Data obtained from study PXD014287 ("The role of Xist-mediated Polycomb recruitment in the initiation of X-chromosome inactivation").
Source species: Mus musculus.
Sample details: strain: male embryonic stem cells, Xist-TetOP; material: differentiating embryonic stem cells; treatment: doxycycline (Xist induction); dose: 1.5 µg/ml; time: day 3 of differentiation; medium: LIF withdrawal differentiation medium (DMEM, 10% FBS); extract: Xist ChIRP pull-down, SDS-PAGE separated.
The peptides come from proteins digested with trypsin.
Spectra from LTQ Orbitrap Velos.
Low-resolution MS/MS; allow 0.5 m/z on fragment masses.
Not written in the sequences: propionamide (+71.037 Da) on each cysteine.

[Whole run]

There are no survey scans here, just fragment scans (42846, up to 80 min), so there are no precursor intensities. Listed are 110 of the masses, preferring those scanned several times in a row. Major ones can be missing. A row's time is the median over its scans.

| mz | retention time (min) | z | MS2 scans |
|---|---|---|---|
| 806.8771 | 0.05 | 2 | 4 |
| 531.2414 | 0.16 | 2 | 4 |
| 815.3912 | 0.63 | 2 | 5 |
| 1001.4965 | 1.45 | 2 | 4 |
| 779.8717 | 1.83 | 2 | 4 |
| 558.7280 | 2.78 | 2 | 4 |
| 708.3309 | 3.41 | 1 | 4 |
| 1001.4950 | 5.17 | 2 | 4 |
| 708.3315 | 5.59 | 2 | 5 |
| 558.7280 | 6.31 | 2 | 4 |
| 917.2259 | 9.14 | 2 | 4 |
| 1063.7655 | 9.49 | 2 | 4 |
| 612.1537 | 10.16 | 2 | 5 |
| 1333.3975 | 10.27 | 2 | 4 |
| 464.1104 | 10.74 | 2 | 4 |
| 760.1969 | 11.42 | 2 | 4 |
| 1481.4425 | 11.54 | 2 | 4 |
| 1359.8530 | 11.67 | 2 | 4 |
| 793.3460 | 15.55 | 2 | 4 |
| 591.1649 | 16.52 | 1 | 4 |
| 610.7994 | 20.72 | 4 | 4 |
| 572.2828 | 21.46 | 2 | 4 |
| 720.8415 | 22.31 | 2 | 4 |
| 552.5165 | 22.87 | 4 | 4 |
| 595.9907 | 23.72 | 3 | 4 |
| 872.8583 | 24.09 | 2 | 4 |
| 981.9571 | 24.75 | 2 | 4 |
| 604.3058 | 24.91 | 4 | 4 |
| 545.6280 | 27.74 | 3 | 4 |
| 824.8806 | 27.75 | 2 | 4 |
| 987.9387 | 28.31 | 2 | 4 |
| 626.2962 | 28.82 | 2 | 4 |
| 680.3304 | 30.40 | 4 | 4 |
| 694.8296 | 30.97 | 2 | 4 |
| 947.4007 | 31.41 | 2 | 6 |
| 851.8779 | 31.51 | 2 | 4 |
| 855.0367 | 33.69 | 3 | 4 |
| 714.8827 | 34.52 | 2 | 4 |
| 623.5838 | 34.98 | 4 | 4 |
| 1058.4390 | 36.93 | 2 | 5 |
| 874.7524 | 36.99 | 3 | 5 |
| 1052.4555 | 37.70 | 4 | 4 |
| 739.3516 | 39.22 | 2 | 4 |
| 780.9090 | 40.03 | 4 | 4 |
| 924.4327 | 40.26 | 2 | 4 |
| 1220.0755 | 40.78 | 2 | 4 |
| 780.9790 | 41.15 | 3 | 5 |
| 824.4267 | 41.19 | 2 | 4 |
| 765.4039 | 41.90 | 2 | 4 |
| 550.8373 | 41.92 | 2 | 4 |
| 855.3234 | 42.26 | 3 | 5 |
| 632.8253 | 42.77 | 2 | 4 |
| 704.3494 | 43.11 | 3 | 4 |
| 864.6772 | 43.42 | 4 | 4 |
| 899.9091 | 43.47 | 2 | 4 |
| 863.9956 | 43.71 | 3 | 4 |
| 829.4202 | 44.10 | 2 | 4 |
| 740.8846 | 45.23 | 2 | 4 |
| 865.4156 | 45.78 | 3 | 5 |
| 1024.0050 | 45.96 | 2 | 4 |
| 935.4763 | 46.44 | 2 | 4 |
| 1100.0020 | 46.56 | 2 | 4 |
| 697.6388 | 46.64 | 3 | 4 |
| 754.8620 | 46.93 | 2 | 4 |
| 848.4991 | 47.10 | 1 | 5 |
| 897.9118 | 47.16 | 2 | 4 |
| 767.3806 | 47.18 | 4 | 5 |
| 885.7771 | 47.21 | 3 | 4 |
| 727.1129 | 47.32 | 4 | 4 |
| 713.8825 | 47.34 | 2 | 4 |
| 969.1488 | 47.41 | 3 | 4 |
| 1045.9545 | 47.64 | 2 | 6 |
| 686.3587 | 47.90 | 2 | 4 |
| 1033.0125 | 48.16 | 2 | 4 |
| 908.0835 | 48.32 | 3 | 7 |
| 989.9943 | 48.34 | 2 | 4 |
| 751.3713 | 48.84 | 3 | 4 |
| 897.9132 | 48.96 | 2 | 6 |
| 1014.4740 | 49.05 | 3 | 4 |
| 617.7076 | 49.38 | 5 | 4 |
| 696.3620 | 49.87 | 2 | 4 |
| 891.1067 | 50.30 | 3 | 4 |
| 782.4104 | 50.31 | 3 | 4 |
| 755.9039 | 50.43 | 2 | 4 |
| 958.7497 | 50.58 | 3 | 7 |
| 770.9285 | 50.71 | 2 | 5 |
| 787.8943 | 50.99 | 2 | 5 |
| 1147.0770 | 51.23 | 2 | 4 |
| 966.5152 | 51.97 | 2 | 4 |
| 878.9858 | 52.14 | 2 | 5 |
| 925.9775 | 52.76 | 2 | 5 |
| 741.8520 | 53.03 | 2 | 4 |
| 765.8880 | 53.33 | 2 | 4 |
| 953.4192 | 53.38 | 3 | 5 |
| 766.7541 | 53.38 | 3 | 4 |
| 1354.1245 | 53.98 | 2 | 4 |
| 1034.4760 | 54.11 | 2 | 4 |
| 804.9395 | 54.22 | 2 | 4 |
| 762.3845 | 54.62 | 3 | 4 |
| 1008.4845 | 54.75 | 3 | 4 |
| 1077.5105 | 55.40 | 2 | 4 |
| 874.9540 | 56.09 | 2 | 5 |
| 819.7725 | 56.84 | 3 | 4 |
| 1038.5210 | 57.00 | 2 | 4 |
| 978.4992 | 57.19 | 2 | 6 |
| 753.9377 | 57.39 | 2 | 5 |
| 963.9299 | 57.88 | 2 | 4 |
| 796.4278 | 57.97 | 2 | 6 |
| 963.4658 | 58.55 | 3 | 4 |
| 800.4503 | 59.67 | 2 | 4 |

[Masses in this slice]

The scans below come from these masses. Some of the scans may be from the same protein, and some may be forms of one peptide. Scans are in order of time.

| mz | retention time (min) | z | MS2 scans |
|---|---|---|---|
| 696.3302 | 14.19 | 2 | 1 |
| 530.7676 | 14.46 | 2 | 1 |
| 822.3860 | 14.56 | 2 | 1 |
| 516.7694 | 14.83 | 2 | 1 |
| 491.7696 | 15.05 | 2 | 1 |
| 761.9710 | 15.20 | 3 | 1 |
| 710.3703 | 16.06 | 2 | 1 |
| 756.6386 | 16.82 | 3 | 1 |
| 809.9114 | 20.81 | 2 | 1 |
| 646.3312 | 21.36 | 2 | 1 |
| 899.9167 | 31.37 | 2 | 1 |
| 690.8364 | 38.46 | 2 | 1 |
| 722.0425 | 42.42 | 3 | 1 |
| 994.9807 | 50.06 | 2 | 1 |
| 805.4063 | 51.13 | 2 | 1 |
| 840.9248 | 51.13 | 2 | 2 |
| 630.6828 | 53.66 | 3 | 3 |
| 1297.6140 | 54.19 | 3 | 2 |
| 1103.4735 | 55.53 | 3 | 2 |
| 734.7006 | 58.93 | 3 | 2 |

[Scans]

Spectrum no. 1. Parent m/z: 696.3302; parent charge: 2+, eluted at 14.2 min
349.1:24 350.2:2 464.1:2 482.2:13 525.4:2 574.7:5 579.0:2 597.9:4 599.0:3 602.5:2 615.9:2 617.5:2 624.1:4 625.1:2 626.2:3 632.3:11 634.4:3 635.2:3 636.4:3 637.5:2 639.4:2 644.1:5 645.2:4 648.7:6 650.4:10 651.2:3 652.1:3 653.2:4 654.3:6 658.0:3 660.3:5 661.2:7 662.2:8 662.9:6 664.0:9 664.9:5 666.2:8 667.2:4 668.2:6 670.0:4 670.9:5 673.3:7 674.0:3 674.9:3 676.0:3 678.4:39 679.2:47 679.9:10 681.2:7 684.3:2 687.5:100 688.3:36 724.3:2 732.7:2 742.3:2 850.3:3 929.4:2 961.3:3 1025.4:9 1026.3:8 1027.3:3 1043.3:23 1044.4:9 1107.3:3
Annotated peaks: y3 +SSR (349.1), y4 +D (464.1), y6 +SV (650.4), y8 +AE (850.3), b6 (742.3), b9 +SVD (1043.3), b6-H2O (724.3), b9-H2O (1025.4), y11²⁺ or y6-H2O (632.3), p-H2O²⁺ (687.5), y3 iso1 (350.2), y6 iso1 (651.2), b9 iso1 (1044.4)
Candidate sequences:
1) QREQAESVDSSR | 99%

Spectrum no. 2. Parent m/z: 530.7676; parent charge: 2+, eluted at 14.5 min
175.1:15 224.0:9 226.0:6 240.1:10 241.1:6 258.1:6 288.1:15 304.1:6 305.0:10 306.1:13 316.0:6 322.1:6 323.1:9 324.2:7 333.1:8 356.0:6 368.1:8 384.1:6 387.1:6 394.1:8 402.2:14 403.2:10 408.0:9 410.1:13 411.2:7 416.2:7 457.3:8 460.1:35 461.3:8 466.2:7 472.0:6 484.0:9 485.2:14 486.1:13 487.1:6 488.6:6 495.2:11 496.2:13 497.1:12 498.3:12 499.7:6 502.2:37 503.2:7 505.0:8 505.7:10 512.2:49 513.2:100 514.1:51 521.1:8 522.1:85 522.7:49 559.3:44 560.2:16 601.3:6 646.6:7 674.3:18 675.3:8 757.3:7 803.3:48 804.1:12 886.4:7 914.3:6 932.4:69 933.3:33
Annotated peaks: y1 +R (175.1), y2 +E (304.1), y3 +V (403.2), y4 +G (460.1), y5 +V (559.3), y6 +D (674.3), y7 +E (803.3), y7²⁺ (402.2), y8 +E (932.4), b2 +KE (258.1), b3 +E (387.1), b4 +D (502.2), b5 +V (601.3), b7 +GV (757.3), b8 +E (886.4), b2-H2O (240.1), b4-NH3 (485.2), p-H2O²⁺ (522.1), p-NH3²⁺ (522.7), y4 iso1 (461.3), b4 iso1 (503.2), y5 iso1 (560.2), y6 iso1 (675.3), y7 iso1 (804.1), y8 iso1 (933.3)
Candidate sequences:
1) KEEDVGVER | 99%

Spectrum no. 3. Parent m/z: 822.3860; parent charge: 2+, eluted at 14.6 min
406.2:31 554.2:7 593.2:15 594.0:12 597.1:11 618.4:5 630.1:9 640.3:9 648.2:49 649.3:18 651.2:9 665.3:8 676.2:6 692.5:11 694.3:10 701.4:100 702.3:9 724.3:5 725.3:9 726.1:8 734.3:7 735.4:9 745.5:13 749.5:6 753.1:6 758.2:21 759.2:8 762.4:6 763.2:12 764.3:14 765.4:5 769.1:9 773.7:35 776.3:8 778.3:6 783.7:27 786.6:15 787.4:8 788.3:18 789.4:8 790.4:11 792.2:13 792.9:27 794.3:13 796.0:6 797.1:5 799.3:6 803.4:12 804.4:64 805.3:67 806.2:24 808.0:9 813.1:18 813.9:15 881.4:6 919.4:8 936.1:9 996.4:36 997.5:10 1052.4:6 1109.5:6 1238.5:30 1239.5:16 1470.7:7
Annotated peaks: y4 (406.2), y6 +LE (648.2), y7 +D (763.2), y8 +R (919.4), y10²⁺ +HE (593.2), y12²⁺ +SE (701.4), b6 (725.3), b7 +R (881.4), b8 +D (996.4), b9 +L (1109.5), b10 +E (1238.5), b13²⁺ +GSS (735.4), y6 iso1 (649.3), b8 iso1 (997.5), b10 iso1 (1239.5)
Candidate sequences:
1) LESEHERDLEGSSR | 99%

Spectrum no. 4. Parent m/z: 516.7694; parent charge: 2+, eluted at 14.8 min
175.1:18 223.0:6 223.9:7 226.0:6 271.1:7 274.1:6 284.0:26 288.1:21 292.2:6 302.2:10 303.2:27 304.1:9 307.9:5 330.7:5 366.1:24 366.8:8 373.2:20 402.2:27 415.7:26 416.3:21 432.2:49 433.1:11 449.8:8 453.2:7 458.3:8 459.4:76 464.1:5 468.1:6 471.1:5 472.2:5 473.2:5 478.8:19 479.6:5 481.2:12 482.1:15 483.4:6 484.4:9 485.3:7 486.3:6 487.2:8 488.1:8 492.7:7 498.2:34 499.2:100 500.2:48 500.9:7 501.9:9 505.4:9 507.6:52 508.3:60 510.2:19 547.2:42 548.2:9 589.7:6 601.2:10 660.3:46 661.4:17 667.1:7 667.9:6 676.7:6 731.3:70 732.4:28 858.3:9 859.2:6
Annotated peaks: y2 +ER (304.1), y3 +K (432.2), y4 +D (547.2), y5 +L (660.3), y5²⁺ (330.7), y6 +A (731.3), y6²⁺ (366.1), y7²⁺ +V (415.7), y8²⁺ +S (459.4), b3 +DSV (302.2), b4 +A (373.2), b5 +L (486.3), b6 +D (601.2), b8 +KE (858.3), b3-H2O (284.0), b5-H2O (468.1), y1 or a2 (175.1), p-H2O²⁺ (507.6), y3 iso1 (433.1), y4 iso1 (548.2), y5 iso1 (661.4), y6 iso1 (732.4)
Candidate sequences:
1) DSVALDKER | 99%

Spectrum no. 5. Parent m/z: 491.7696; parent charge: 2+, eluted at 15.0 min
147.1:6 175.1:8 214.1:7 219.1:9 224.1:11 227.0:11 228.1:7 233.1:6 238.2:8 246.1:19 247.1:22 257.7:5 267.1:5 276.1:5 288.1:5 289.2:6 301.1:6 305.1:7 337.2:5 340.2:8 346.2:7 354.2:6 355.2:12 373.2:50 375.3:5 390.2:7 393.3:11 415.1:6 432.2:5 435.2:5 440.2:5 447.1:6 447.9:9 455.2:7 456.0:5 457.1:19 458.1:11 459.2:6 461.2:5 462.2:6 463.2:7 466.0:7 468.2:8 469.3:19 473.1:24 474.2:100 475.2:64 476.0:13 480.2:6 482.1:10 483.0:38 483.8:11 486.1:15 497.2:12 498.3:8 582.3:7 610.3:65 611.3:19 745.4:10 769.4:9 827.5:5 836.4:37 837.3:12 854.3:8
Annotated peaks: y1 +K (147.1), y2 +E (276.1), y3 +P (373.2), y7 (769.4), y8²⁺ +R (463.2), b2 +GR (214.1), b5 +GPE (497.2), b6 +L (610.3), b8 +PE (836.4), y3-H2O (355.2), y4-H2O (468.2), b5-NH3 (480.2), a4 (340.2), a6 (582.3), y4-NH3 or a5 (469.3), p-H2O²⁺ (483.0), b6 iso1 (611.3), b8 iso1 (837.3)
Candidate sequences:
1) GRGPELPEK | 99%

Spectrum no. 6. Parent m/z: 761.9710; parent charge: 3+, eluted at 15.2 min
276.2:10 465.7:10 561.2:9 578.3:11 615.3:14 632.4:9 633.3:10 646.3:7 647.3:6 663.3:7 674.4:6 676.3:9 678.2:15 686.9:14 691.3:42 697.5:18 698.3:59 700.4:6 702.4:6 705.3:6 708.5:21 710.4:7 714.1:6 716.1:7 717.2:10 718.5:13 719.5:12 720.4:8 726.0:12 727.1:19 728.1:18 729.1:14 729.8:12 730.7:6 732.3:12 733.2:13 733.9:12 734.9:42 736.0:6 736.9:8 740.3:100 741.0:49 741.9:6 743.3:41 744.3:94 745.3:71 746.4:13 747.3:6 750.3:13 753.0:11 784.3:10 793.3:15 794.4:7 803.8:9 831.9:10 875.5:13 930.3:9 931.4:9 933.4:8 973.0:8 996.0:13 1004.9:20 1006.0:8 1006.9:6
Annotated peaks: y2 +TR (276.2), y5 +SWE (678.2), y6 +D (793.3), y7 +H (930.3), y7²⁺ (465.7), y11²⁺ (676.3), y14²⁺ +HSS (831.9), y15²⁺ +S (875.5), y18³⁺ +QM[+15.9949]D (714.1), y19³⁺ +S (743.3), b9 (933.4), b15²⁺ (803.8), b18²⁺ +SWE (1004.9), b18-H2O²⁺ (996.0), y6 iso1 (794.4)
Candidate sequences:
1) GSQM[+15.9949]DSHSSGSNYHDSWETR | 99%

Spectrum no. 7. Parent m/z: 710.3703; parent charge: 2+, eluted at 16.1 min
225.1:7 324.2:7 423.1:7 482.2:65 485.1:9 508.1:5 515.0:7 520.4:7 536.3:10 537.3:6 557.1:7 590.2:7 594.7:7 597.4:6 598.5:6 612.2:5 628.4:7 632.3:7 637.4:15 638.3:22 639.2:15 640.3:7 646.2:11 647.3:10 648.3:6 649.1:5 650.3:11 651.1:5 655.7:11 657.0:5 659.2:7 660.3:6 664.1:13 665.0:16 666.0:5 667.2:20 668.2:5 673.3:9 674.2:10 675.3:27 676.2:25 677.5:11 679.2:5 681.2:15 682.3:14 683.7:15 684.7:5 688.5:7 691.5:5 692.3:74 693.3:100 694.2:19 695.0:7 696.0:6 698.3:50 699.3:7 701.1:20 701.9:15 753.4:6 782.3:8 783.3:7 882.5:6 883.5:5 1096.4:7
Annotated peaks: y5 (638.3), y6 +D (753.4), y7 +E (882.5), y10²⁺ +VTL (598.5), b2 +SH (225.1), b3 +V (324.2), b7 (782.3), b11²⁺ (637.4), b6 or y11²⁺ (667.2), p-H2O²⁺ (701.1)
Candidate sequences:
1) SHVTLEDTPHRK | 99%

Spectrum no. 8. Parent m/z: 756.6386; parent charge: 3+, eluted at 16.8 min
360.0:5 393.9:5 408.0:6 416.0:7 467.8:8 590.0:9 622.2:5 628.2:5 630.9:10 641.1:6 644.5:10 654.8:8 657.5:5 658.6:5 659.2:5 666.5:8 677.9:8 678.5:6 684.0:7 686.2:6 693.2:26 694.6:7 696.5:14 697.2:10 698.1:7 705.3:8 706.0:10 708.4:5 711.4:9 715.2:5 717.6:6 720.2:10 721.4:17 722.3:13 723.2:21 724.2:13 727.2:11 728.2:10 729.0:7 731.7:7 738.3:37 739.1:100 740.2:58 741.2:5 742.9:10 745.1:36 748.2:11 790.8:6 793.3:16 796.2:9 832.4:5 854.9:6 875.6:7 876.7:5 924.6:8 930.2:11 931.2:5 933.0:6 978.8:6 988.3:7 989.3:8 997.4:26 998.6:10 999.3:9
Compared with scan 6, this peptide measures about 16.00 Da lighter. Recurring here: that scan's y6 and y7. Shifted by that mass, divided by the ion's charge: that scan's b15²⁺ to 796.2.
Annotated peaks: y6 (793.3), y7 +H (930.2), y12²⁺ (720.2), b7 (742.9), b14²⁺ (738.3), b15²⁺ +D (796.2), y7 iso1 (931.2)
Candidate sequences:
1) GSQMDSHSSGSNYHDSWETR | 90%

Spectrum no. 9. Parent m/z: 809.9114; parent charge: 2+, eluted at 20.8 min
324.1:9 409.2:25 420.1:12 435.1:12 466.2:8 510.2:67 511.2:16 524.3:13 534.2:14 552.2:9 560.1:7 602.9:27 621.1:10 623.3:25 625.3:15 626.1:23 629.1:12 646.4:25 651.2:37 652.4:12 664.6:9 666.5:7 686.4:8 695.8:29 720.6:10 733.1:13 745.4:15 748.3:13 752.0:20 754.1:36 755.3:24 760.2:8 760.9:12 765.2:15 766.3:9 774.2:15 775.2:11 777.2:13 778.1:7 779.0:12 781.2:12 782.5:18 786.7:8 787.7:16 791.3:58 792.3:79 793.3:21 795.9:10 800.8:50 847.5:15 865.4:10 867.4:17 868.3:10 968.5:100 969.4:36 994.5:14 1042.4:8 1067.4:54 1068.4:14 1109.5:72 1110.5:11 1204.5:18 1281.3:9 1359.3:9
Annotated peaks: y3 +PHR (409.2), y4 +T (510.2), y5 +D (625.3), y6 +E (754.1), y7 +L (867.4), y8 +T (968.5), y9 +V (1067.4), y10 +H (1204.5), y10²⁺ (602.9), y11²⁺ +S (646.4), y12²⁺ +V (695.8), b5 (552.2), b6 +V (651.2), b8 +TL (865.4), b9 +E (994.5), b10 +D (1109.5), b8-H2O (847.5), a5 (524.3), a6 (623.3), b5-H2O or y9²⁺ (534.2), p-H2O²⁺ (800.8), y4 iso1 (511.2), b6 iso1 (652.4), y7 iso1 (868.3), y8 iso1 (969.4), y9 iso1 (1068.4), b10 iso1 (1110.5)
Candidate sequences:
1) VEVSHVTLEDTPHR | 99%

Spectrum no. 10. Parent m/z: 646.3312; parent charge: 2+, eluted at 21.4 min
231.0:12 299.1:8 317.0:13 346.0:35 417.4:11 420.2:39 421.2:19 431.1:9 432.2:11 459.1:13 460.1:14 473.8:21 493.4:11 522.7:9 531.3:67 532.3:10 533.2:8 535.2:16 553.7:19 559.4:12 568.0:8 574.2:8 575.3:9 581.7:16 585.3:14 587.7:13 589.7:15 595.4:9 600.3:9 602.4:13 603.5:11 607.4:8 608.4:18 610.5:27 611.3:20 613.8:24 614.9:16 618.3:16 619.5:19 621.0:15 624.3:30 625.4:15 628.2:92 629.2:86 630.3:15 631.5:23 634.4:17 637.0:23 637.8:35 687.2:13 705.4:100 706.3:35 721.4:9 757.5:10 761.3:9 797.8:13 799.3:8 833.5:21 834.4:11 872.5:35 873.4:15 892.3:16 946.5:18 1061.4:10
Annotated peaks: y3 +CVK (420.2), y4 +D (535.2), y6 +GI (705.4), y7 +K (833.5), y7²⁺ (417.4), y8 +L (946.5), y8²⁺ (473.8), y9²⁺ +D (531.3), b2 +TE (231.0), b3 +D (346.0), b4 +L (459.1), b7 +KGI (757.5), b8 +D (872.5), y6 iso1 (706.3), y7 iso1 (834.4), b8 iso1 (873.4)
Candidate sequences:
1) TEDLKGIDCVK | 99%

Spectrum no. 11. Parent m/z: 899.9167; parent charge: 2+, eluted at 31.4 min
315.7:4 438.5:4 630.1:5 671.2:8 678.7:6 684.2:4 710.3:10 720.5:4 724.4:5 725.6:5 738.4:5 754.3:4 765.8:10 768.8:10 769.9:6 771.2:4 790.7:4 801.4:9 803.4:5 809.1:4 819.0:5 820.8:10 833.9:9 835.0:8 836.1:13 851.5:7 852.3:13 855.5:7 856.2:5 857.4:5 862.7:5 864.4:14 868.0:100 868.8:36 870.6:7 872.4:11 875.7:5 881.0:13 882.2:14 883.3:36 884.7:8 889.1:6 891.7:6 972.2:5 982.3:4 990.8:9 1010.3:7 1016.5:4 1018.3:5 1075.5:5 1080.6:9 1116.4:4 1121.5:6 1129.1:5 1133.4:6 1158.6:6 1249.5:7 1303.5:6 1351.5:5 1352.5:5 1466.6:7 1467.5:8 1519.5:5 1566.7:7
Annotated peaks: y6 (724.4), y14²⁺ (768.8), b9 (1018.3), b10 +G (1075.5), b12 +FE (1351.5), b13 +D (1466.6), b8-H2O (872.4), b12 iso1 (1352.5), b13 iso1 (1467.5)
Candidate sequences:
1) M[+15.9949]DRDLGSVQGFEDVSK | 90%

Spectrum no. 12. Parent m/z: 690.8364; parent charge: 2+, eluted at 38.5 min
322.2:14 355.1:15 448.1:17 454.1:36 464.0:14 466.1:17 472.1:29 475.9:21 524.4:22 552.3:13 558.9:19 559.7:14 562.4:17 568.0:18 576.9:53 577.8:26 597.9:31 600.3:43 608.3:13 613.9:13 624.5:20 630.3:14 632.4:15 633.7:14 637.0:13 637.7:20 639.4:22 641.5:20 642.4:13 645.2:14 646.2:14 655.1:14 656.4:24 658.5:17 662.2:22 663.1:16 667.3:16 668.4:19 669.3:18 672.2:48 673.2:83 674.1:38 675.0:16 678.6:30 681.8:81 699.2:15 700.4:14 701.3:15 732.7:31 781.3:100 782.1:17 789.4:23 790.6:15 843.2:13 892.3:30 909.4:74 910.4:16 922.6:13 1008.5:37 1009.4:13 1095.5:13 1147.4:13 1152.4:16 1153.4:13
Annotated peaks: y4 (448.1), y7 +GFE (781.3), y8 +Q (909.4), y9 +V (1008.5), y10 +S (1095.5), y11 +G (1152.4), y11²⁺ (576.9), b5 (472.1), b6 +Q (600.3), b11 (1147.4), b4-H2O (355.1), b5-H2O (454.1), p-H2O²⁺ (681.8), y7 iso1 (782.1), y8 iso1 (910.4), y9 iso1 (1009.4), y11 iso1 (1153.4)
Candidate sequences:
1) DLGSVQGFEDVSK | 99%

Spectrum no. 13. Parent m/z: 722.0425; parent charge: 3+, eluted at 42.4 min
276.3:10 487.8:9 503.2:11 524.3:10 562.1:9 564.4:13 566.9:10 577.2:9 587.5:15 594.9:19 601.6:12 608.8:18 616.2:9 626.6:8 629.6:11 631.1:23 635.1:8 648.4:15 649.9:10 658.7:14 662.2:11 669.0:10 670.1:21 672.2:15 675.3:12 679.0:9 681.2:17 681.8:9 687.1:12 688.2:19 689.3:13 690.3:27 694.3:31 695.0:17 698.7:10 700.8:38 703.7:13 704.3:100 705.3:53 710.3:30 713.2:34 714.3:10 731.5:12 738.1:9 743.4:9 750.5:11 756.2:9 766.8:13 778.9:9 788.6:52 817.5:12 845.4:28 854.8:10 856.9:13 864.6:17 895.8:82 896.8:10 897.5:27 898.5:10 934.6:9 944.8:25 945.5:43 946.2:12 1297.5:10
Annotated peaks: y5 (694.3), y9²⁺ (587.5), y10²⁺ +S (631.1), y11²⁺ +T (681.2), y12²⁺ +L (738.1), y13²⁺ +T (788.6), y14²⁺ +I (845.4), y15²⁺ +T (895.8), y16²⁺ +V (945.5), b2 +M[+15.9949]Q (276.3), b6 (690.3), b11²⁺ (601.6)
Candidate sequences:
1) M[+15.9949]QVTITLTSPIIREENM[+15.9949]R | 99%

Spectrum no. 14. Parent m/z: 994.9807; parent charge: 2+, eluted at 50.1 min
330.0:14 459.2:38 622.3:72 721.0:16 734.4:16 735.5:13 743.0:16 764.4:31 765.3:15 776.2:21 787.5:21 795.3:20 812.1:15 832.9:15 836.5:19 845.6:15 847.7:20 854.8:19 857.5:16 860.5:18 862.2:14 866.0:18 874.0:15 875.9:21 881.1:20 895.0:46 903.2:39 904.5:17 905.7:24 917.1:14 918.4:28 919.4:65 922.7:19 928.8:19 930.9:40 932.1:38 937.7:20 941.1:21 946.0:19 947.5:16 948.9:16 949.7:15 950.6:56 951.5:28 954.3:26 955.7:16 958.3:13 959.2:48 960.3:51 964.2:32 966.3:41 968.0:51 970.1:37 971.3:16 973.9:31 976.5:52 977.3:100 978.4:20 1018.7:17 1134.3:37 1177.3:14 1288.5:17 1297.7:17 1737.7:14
Annotated peaks: y8 (919.4), y11 +GGT (1134.3), y12 +Y (1297.7), y15²⁺ +ACF (845.6), y16²⁺ +V (895.0), y15-H2O²⁺ (836.5)
Candidate sequences:
1) LSVACFYGGTPYGGQIER | 90%

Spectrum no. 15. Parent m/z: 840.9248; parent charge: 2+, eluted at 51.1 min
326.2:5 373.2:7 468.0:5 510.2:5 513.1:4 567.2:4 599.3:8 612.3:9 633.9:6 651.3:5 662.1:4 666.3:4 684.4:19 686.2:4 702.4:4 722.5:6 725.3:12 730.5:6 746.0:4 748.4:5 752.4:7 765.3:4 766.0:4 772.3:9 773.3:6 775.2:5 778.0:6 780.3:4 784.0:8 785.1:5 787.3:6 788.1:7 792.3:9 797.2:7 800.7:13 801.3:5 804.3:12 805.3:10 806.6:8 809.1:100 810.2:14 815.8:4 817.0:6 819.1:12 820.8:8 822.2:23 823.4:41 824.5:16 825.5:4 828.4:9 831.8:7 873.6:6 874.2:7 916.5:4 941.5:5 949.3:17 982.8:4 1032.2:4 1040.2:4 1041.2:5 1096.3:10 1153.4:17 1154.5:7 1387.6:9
Annotated peaks: y7 (949.3), y8 +F (1096.3), y9 +G (1153.4), y11²⁺ +TL (684.4), b12 (1387.6), y6-NH3 (819.1), b5-H2O (510.2), b9-H2O (941.5), p-H2O²⁺ (831.8), y9 iso1 (1154.5)
Candidate sequences:
1) ALETLGFLNHYQM[+15.9949]K | 98%

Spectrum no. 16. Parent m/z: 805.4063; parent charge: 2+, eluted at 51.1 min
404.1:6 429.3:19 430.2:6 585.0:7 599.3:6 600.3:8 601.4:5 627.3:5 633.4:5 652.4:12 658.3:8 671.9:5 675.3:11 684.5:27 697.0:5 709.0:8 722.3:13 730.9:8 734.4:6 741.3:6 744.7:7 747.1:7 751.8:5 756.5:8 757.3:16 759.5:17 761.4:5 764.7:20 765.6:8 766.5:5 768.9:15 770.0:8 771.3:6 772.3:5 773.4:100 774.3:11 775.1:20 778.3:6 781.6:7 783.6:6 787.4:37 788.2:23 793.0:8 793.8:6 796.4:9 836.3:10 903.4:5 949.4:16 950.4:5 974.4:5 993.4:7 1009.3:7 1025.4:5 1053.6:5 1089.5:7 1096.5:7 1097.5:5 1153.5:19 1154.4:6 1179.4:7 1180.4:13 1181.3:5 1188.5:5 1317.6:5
Against scan 15, this peptide measures about 71.04 Da lighter. The peaks in common include scan 15's y7, y8, y9 and y11²⁺.
Annotated peaks: y5 (722.3), y6 +N (836.3), y7 +L (949.4), y8 +F (1096.5), y9 +G (1153.5), y11²⁺ +TL (684.5), b9 (1025.4), b10 +Y (1188.5), y3-H2O (404.1), y11-H2O²⁺ (675.3), b7-H2O (756.5), a4 (429.3), p-H2O²⁺ (796.4), y7 iso1 (950.4), y8 iso1 (1097.5), y9 iso1 (1154.4)
Candidate sequences:
1) LETLGFLNHYQM[+15.9949]K | 99%

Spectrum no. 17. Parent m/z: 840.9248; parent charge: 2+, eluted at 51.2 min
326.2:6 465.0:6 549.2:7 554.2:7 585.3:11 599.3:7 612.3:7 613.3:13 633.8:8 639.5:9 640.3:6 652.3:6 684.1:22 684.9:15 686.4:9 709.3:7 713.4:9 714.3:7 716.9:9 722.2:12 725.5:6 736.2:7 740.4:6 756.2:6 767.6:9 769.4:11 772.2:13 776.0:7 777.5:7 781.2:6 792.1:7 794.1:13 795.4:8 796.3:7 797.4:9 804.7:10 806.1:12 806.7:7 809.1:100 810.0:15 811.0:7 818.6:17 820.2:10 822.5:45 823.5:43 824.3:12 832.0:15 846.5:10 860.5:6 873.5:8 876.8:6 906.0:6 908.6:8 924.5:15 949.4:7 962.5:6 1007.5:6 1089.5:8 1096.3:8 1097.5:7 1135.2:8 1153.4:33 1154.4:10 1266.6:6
Relative to scan 16, the neutral mass is about 71.04 Da heavier. The peaks in common include scan 16's y5, y7 and y9.
Annotated peaks: y5 (722.2), y7 +LN (949.4), y9 +GF (1153.4), y10 +L (1266.6), y10²⁺ (633.8), y4 or b6 (585.3), p-H2O²⁺ (832.0), y9 iso1 (1154.4)
Candidate sequences:
1) ALETLGFLNHYQM[+15.9949]K | 99%

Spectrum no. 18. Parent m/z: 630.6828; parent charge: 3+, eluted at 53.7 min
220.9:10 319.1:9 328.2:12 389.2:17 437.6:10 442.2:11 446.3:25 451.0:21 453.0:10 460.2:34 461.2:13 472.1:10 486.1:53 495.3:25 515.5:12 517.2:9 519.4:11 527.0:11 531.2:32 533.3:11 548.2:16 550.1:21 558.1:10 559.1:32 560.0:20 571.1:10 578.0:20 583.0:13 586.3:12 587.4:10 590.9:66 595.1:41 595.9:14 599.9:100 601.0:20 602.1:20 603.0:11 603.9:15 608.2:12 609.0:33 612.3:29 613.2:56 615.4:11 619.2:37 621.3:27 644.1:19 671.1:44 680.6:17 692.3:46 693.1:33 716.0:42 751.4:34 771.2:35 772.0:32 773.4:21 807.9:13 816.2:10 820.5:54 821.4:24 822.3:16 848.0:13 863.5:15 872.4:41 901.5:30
Annotated peaks: y3 +LEK (389.2), y4 +A (460.2), y5 +A (531.2), y7 +EL (773.4), y8 +Q (901.5), y11²⁺ +PTV (599.9), b6 (621.3), b7 +A (692.3), b10²⁺ +PTV (495.3), b11²⁺ +Q (559.1), b13²⁺ +EL (680.6), b14²⁺ +A (716.0), b15²⁺ +A (751.4), b16²⁺ +L (807.9), b17²⁺ +E (872.4), b17-H2O²⁺ (863.5), y4 iso1 (461.2)
Candidate sequences:
1) GHVDVLAPTVQELAALEK | 99%

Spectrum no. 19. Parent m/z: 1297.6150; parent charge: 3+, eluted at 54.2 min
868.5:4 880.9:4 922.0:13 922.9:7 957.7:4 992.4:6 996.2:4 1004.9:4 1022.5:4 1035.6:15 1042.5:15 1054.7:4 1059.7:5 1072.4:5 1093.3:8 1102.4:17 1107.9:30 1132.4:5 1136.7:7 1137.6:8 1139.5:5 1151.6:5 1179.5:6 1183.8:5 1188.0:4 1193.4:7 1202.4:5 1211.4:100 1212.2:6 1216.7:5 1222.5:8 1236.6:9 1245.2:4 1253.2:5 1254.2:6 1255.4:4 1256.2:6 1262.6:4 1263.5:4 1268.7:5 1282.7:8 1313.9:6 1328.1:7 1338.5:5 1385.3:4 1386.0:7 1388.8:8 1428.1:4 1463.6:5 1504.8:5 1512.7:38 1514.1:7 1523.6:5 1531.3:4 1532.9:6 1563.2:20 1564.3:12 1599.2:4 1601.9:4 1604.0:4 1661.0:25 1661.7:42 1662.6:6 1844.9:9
Annotated peaks: y16²⁺ (922.0), y18²⁺ +VQ (1035.6), y20²⁺ +SD (1136.7), y24²⁺ (1328.1), y28²⁺ (1512.7), y29²⁺ +T (1563.2), y29³⁺ (1042.5), y31²⁺ +PV (1661.0), y31³⁺ (1107.9), y35³⁺ (1222.5), b9 (868.5), b13 (1236.6), b24²⁺ (1151.6), b25-H2O²⁺ (1211.4)
Candidate sequences:
1) [-17.0265]-QDAGSEPVTPASLAALQSDVQPVGHDYVEEVRNDEGK | 90%

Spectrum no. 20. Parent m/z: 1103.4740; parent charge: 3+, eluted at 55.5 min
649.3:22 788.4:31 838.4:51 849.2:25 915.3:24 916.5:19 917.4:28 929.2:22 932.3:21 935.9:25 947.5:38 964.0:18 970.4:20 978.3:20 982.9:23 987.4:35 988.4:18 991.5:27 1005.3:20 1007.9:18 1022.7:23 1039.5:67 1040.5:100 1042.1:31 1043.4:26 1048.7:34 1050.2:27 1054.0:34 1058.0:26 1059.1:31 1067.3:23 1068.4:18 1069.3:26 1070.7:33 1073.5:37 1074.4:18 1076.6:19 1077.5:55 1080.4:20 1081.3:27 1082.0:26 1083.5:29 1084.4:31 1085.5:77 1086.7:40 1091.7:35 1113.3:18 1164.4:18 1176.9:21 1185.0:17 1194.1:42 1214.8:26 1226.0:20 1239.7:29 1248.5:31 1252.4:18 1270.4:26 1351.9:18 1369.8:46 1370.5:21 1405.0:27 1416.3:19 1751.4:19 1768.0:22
Annotated peaks: no assignments
Candidate sequences: no confident match

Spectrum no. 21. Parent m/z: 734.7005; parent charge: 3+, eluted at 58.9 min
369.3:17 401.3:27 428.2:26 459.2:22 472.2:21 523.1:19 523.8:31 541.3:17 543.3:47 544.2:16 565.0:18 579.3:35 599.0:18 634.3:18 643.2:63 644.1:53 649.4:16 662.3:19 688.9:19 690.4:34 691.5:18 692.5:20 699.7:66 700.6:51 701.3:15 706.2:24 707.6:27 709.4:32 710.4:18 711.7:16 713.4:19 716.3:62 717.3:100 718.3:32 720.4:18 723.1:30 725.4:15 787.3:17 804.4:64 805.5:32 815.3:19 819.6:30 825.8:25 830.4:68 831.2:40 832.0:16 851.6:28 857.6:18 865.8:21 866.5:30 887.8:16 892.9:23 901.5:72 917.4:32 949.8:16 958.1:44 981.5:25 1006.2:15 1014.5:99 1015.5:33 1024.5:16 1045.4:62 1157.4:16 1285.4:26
Annotated peaks: y3 +LLR (401.3), y4 +A (472.2), y5 +A (543.3), y6 +M[+15.9949] (690.4), y7 +N (804.4), y8 +L (917.4), y8²⁺ (459.2), y10 +GA (1045.4), b10 (1157.4), b10²⁺ (579.3), b12 +GA (1285.4), b12²⁺ (643.2), b13²⁺ +L (699.7), b15²⁺ +NM[+15.9949] (830.4), b16²⁺ +A (865.8), b17²⁺ +A (901.5), b18²⁺ +L (958.1), b19²⁺ +L (1014.5), y7-NH3 (787.3), b12-H2O²⁺ or y17³⁺ (634.3), y5 iso1 (544.2), y6 iso1 (691.5), y7 iso1 (805.5)
Candidate sequences:
1) DADSLFEHELGALNM[+15.9949]AALLR | 99%

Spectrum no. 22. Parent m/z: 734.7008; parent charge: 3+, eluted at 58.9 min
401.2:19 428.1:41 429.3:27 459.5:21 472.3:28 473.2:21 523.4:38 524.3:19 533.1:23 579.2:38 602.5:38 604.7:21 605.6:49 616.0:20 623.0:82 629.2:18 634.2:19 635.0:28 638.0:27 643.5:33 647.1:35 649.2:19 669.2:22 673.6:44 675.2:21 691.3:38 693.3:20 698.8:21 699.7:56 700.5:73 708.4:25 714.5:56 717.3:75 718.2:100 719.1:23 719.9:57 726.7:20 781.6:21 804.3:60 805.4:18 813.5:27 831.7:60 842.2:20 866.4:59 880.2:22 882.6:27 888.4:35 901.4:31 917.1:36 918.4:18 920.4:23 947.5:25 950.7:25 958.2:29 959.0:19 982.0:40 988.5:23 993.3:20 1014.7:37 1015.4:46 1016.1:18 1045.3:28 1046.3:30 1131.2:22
The same precursor as scan 21 and at about the same time. The peaks in common include that scan's b13²⁺, b17²⁺, b18²⁺, b19²⁺, y3, y4, y7 and y8²⁺.
Annotated peaks: y3 +LLR (401.2), y4 +A (472.3), y7 +NM[+15.9949]A (804.3), y8²⁺ +L (459.5), y9 +A (988.5), y10²⁺ +G (523.4), y16³⁺ (605.6), b6 (649.2), b10²⁺ (579.2), b12²⁺ +GA (643.5), b13²⁺ +L (699.7), b17²⁺ (901.4), b18²⁺ +L (958.2), b19²⁺ +L (1014.7), y7 iso1 (805.4)
Candidate sequences:
1) DADSLFEHELGALNM[+15.9949]AALLR | 99%

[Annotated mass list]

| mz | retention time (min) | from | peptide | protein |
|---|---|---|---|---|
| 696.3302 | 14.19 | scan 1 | QREQAESVDSSR | Zc3h13 |
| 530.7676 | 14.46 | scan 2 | KEEDVGVER | Zc3h13 |
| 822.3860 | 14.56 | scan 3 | LESEHERDLEGSSR | Zc3h13 |
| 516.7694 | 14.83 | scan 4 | DSVALDKER | Zc3h13 |
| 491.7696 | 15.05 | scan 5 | GRGPELPEK | Zc3h13 |
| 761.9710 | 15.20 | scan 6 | GSQM[+15.9949]DSHSSGSNYHDSWETR | Zc3h13 |
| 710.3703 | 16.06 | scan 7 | SHVTLEDTPHRK | Zc3h13 |
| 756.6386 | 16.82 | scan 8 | GSQMDSHSSGSNYHDSWETR | Zc3h13 |
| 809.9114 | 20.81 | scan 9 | VEVSHVTLEDTPHR | Zc3h13 |
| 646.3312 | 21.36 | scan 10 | TEDLKGIDCVK | Zfr |
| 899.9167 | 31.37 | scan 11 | M[+15.9949]DRDLGSVQGFEDVSK | Zc3h13 |
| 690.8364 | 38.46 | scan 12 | DLGSVQGFEDVSK | Zc3h13 |
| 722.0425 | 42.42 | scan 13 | M[+15.9949]QVTITLTSPIIREENM[+15.9949]R | Zfr |
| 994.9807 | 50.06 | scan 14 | LSVACFYGGTPYGGQIER | Ddx21 |
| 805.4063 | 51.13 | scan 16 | LETLGFLNHYQM[+15.9949]K | Hnrnpl |
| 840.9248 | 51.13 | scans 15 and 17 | ALETLGFLNHYQM[+15.9949]K | Hnrnpl |
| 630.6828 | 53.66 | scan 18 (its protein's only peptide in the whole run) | GHVDVLAPTVQELAALEK | Ddx1 (rests on one peptide) |
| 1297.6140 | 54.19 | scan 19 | [-17.0265]-QDAGSEPVTPASLAALQSDVQPVGHDYVEEVRNDEGK | Zfr |
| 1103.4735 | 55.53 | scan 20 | no label | - |
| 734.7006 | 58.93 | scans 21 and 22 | DADSLFEHELGALNM[+15.9949]AALLR | Zc3h13 |

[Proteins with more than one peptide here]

- Scans 1, 2, 3, 4, 5, 6, 7, 8, 9, 11, 12, 21 and 22: 11 peptides of Zinc finger CCCH domain-containing protein 13 (Zc3h13, E9Q784). These scans cover residues 626-634, 641-660, 996-1007, 1048-1056, 1233-1247, 1455-1493 and 1619-1638 of its 1729 residues.
- Scans 10, 13 and 19: 3 peptides of Zinc finger RNA-binding protein (Zfr, O88532). These scans cover residues 517-527, 542-578 and 861-878 of its 1074 residues.
- Scans 15, 16 and 17: 2 peptides of Heterogeneous nuclear ribonucleoprotein L (Hnrnpl, Q8R081). These scans cover residues 552-565 of its 586 residues.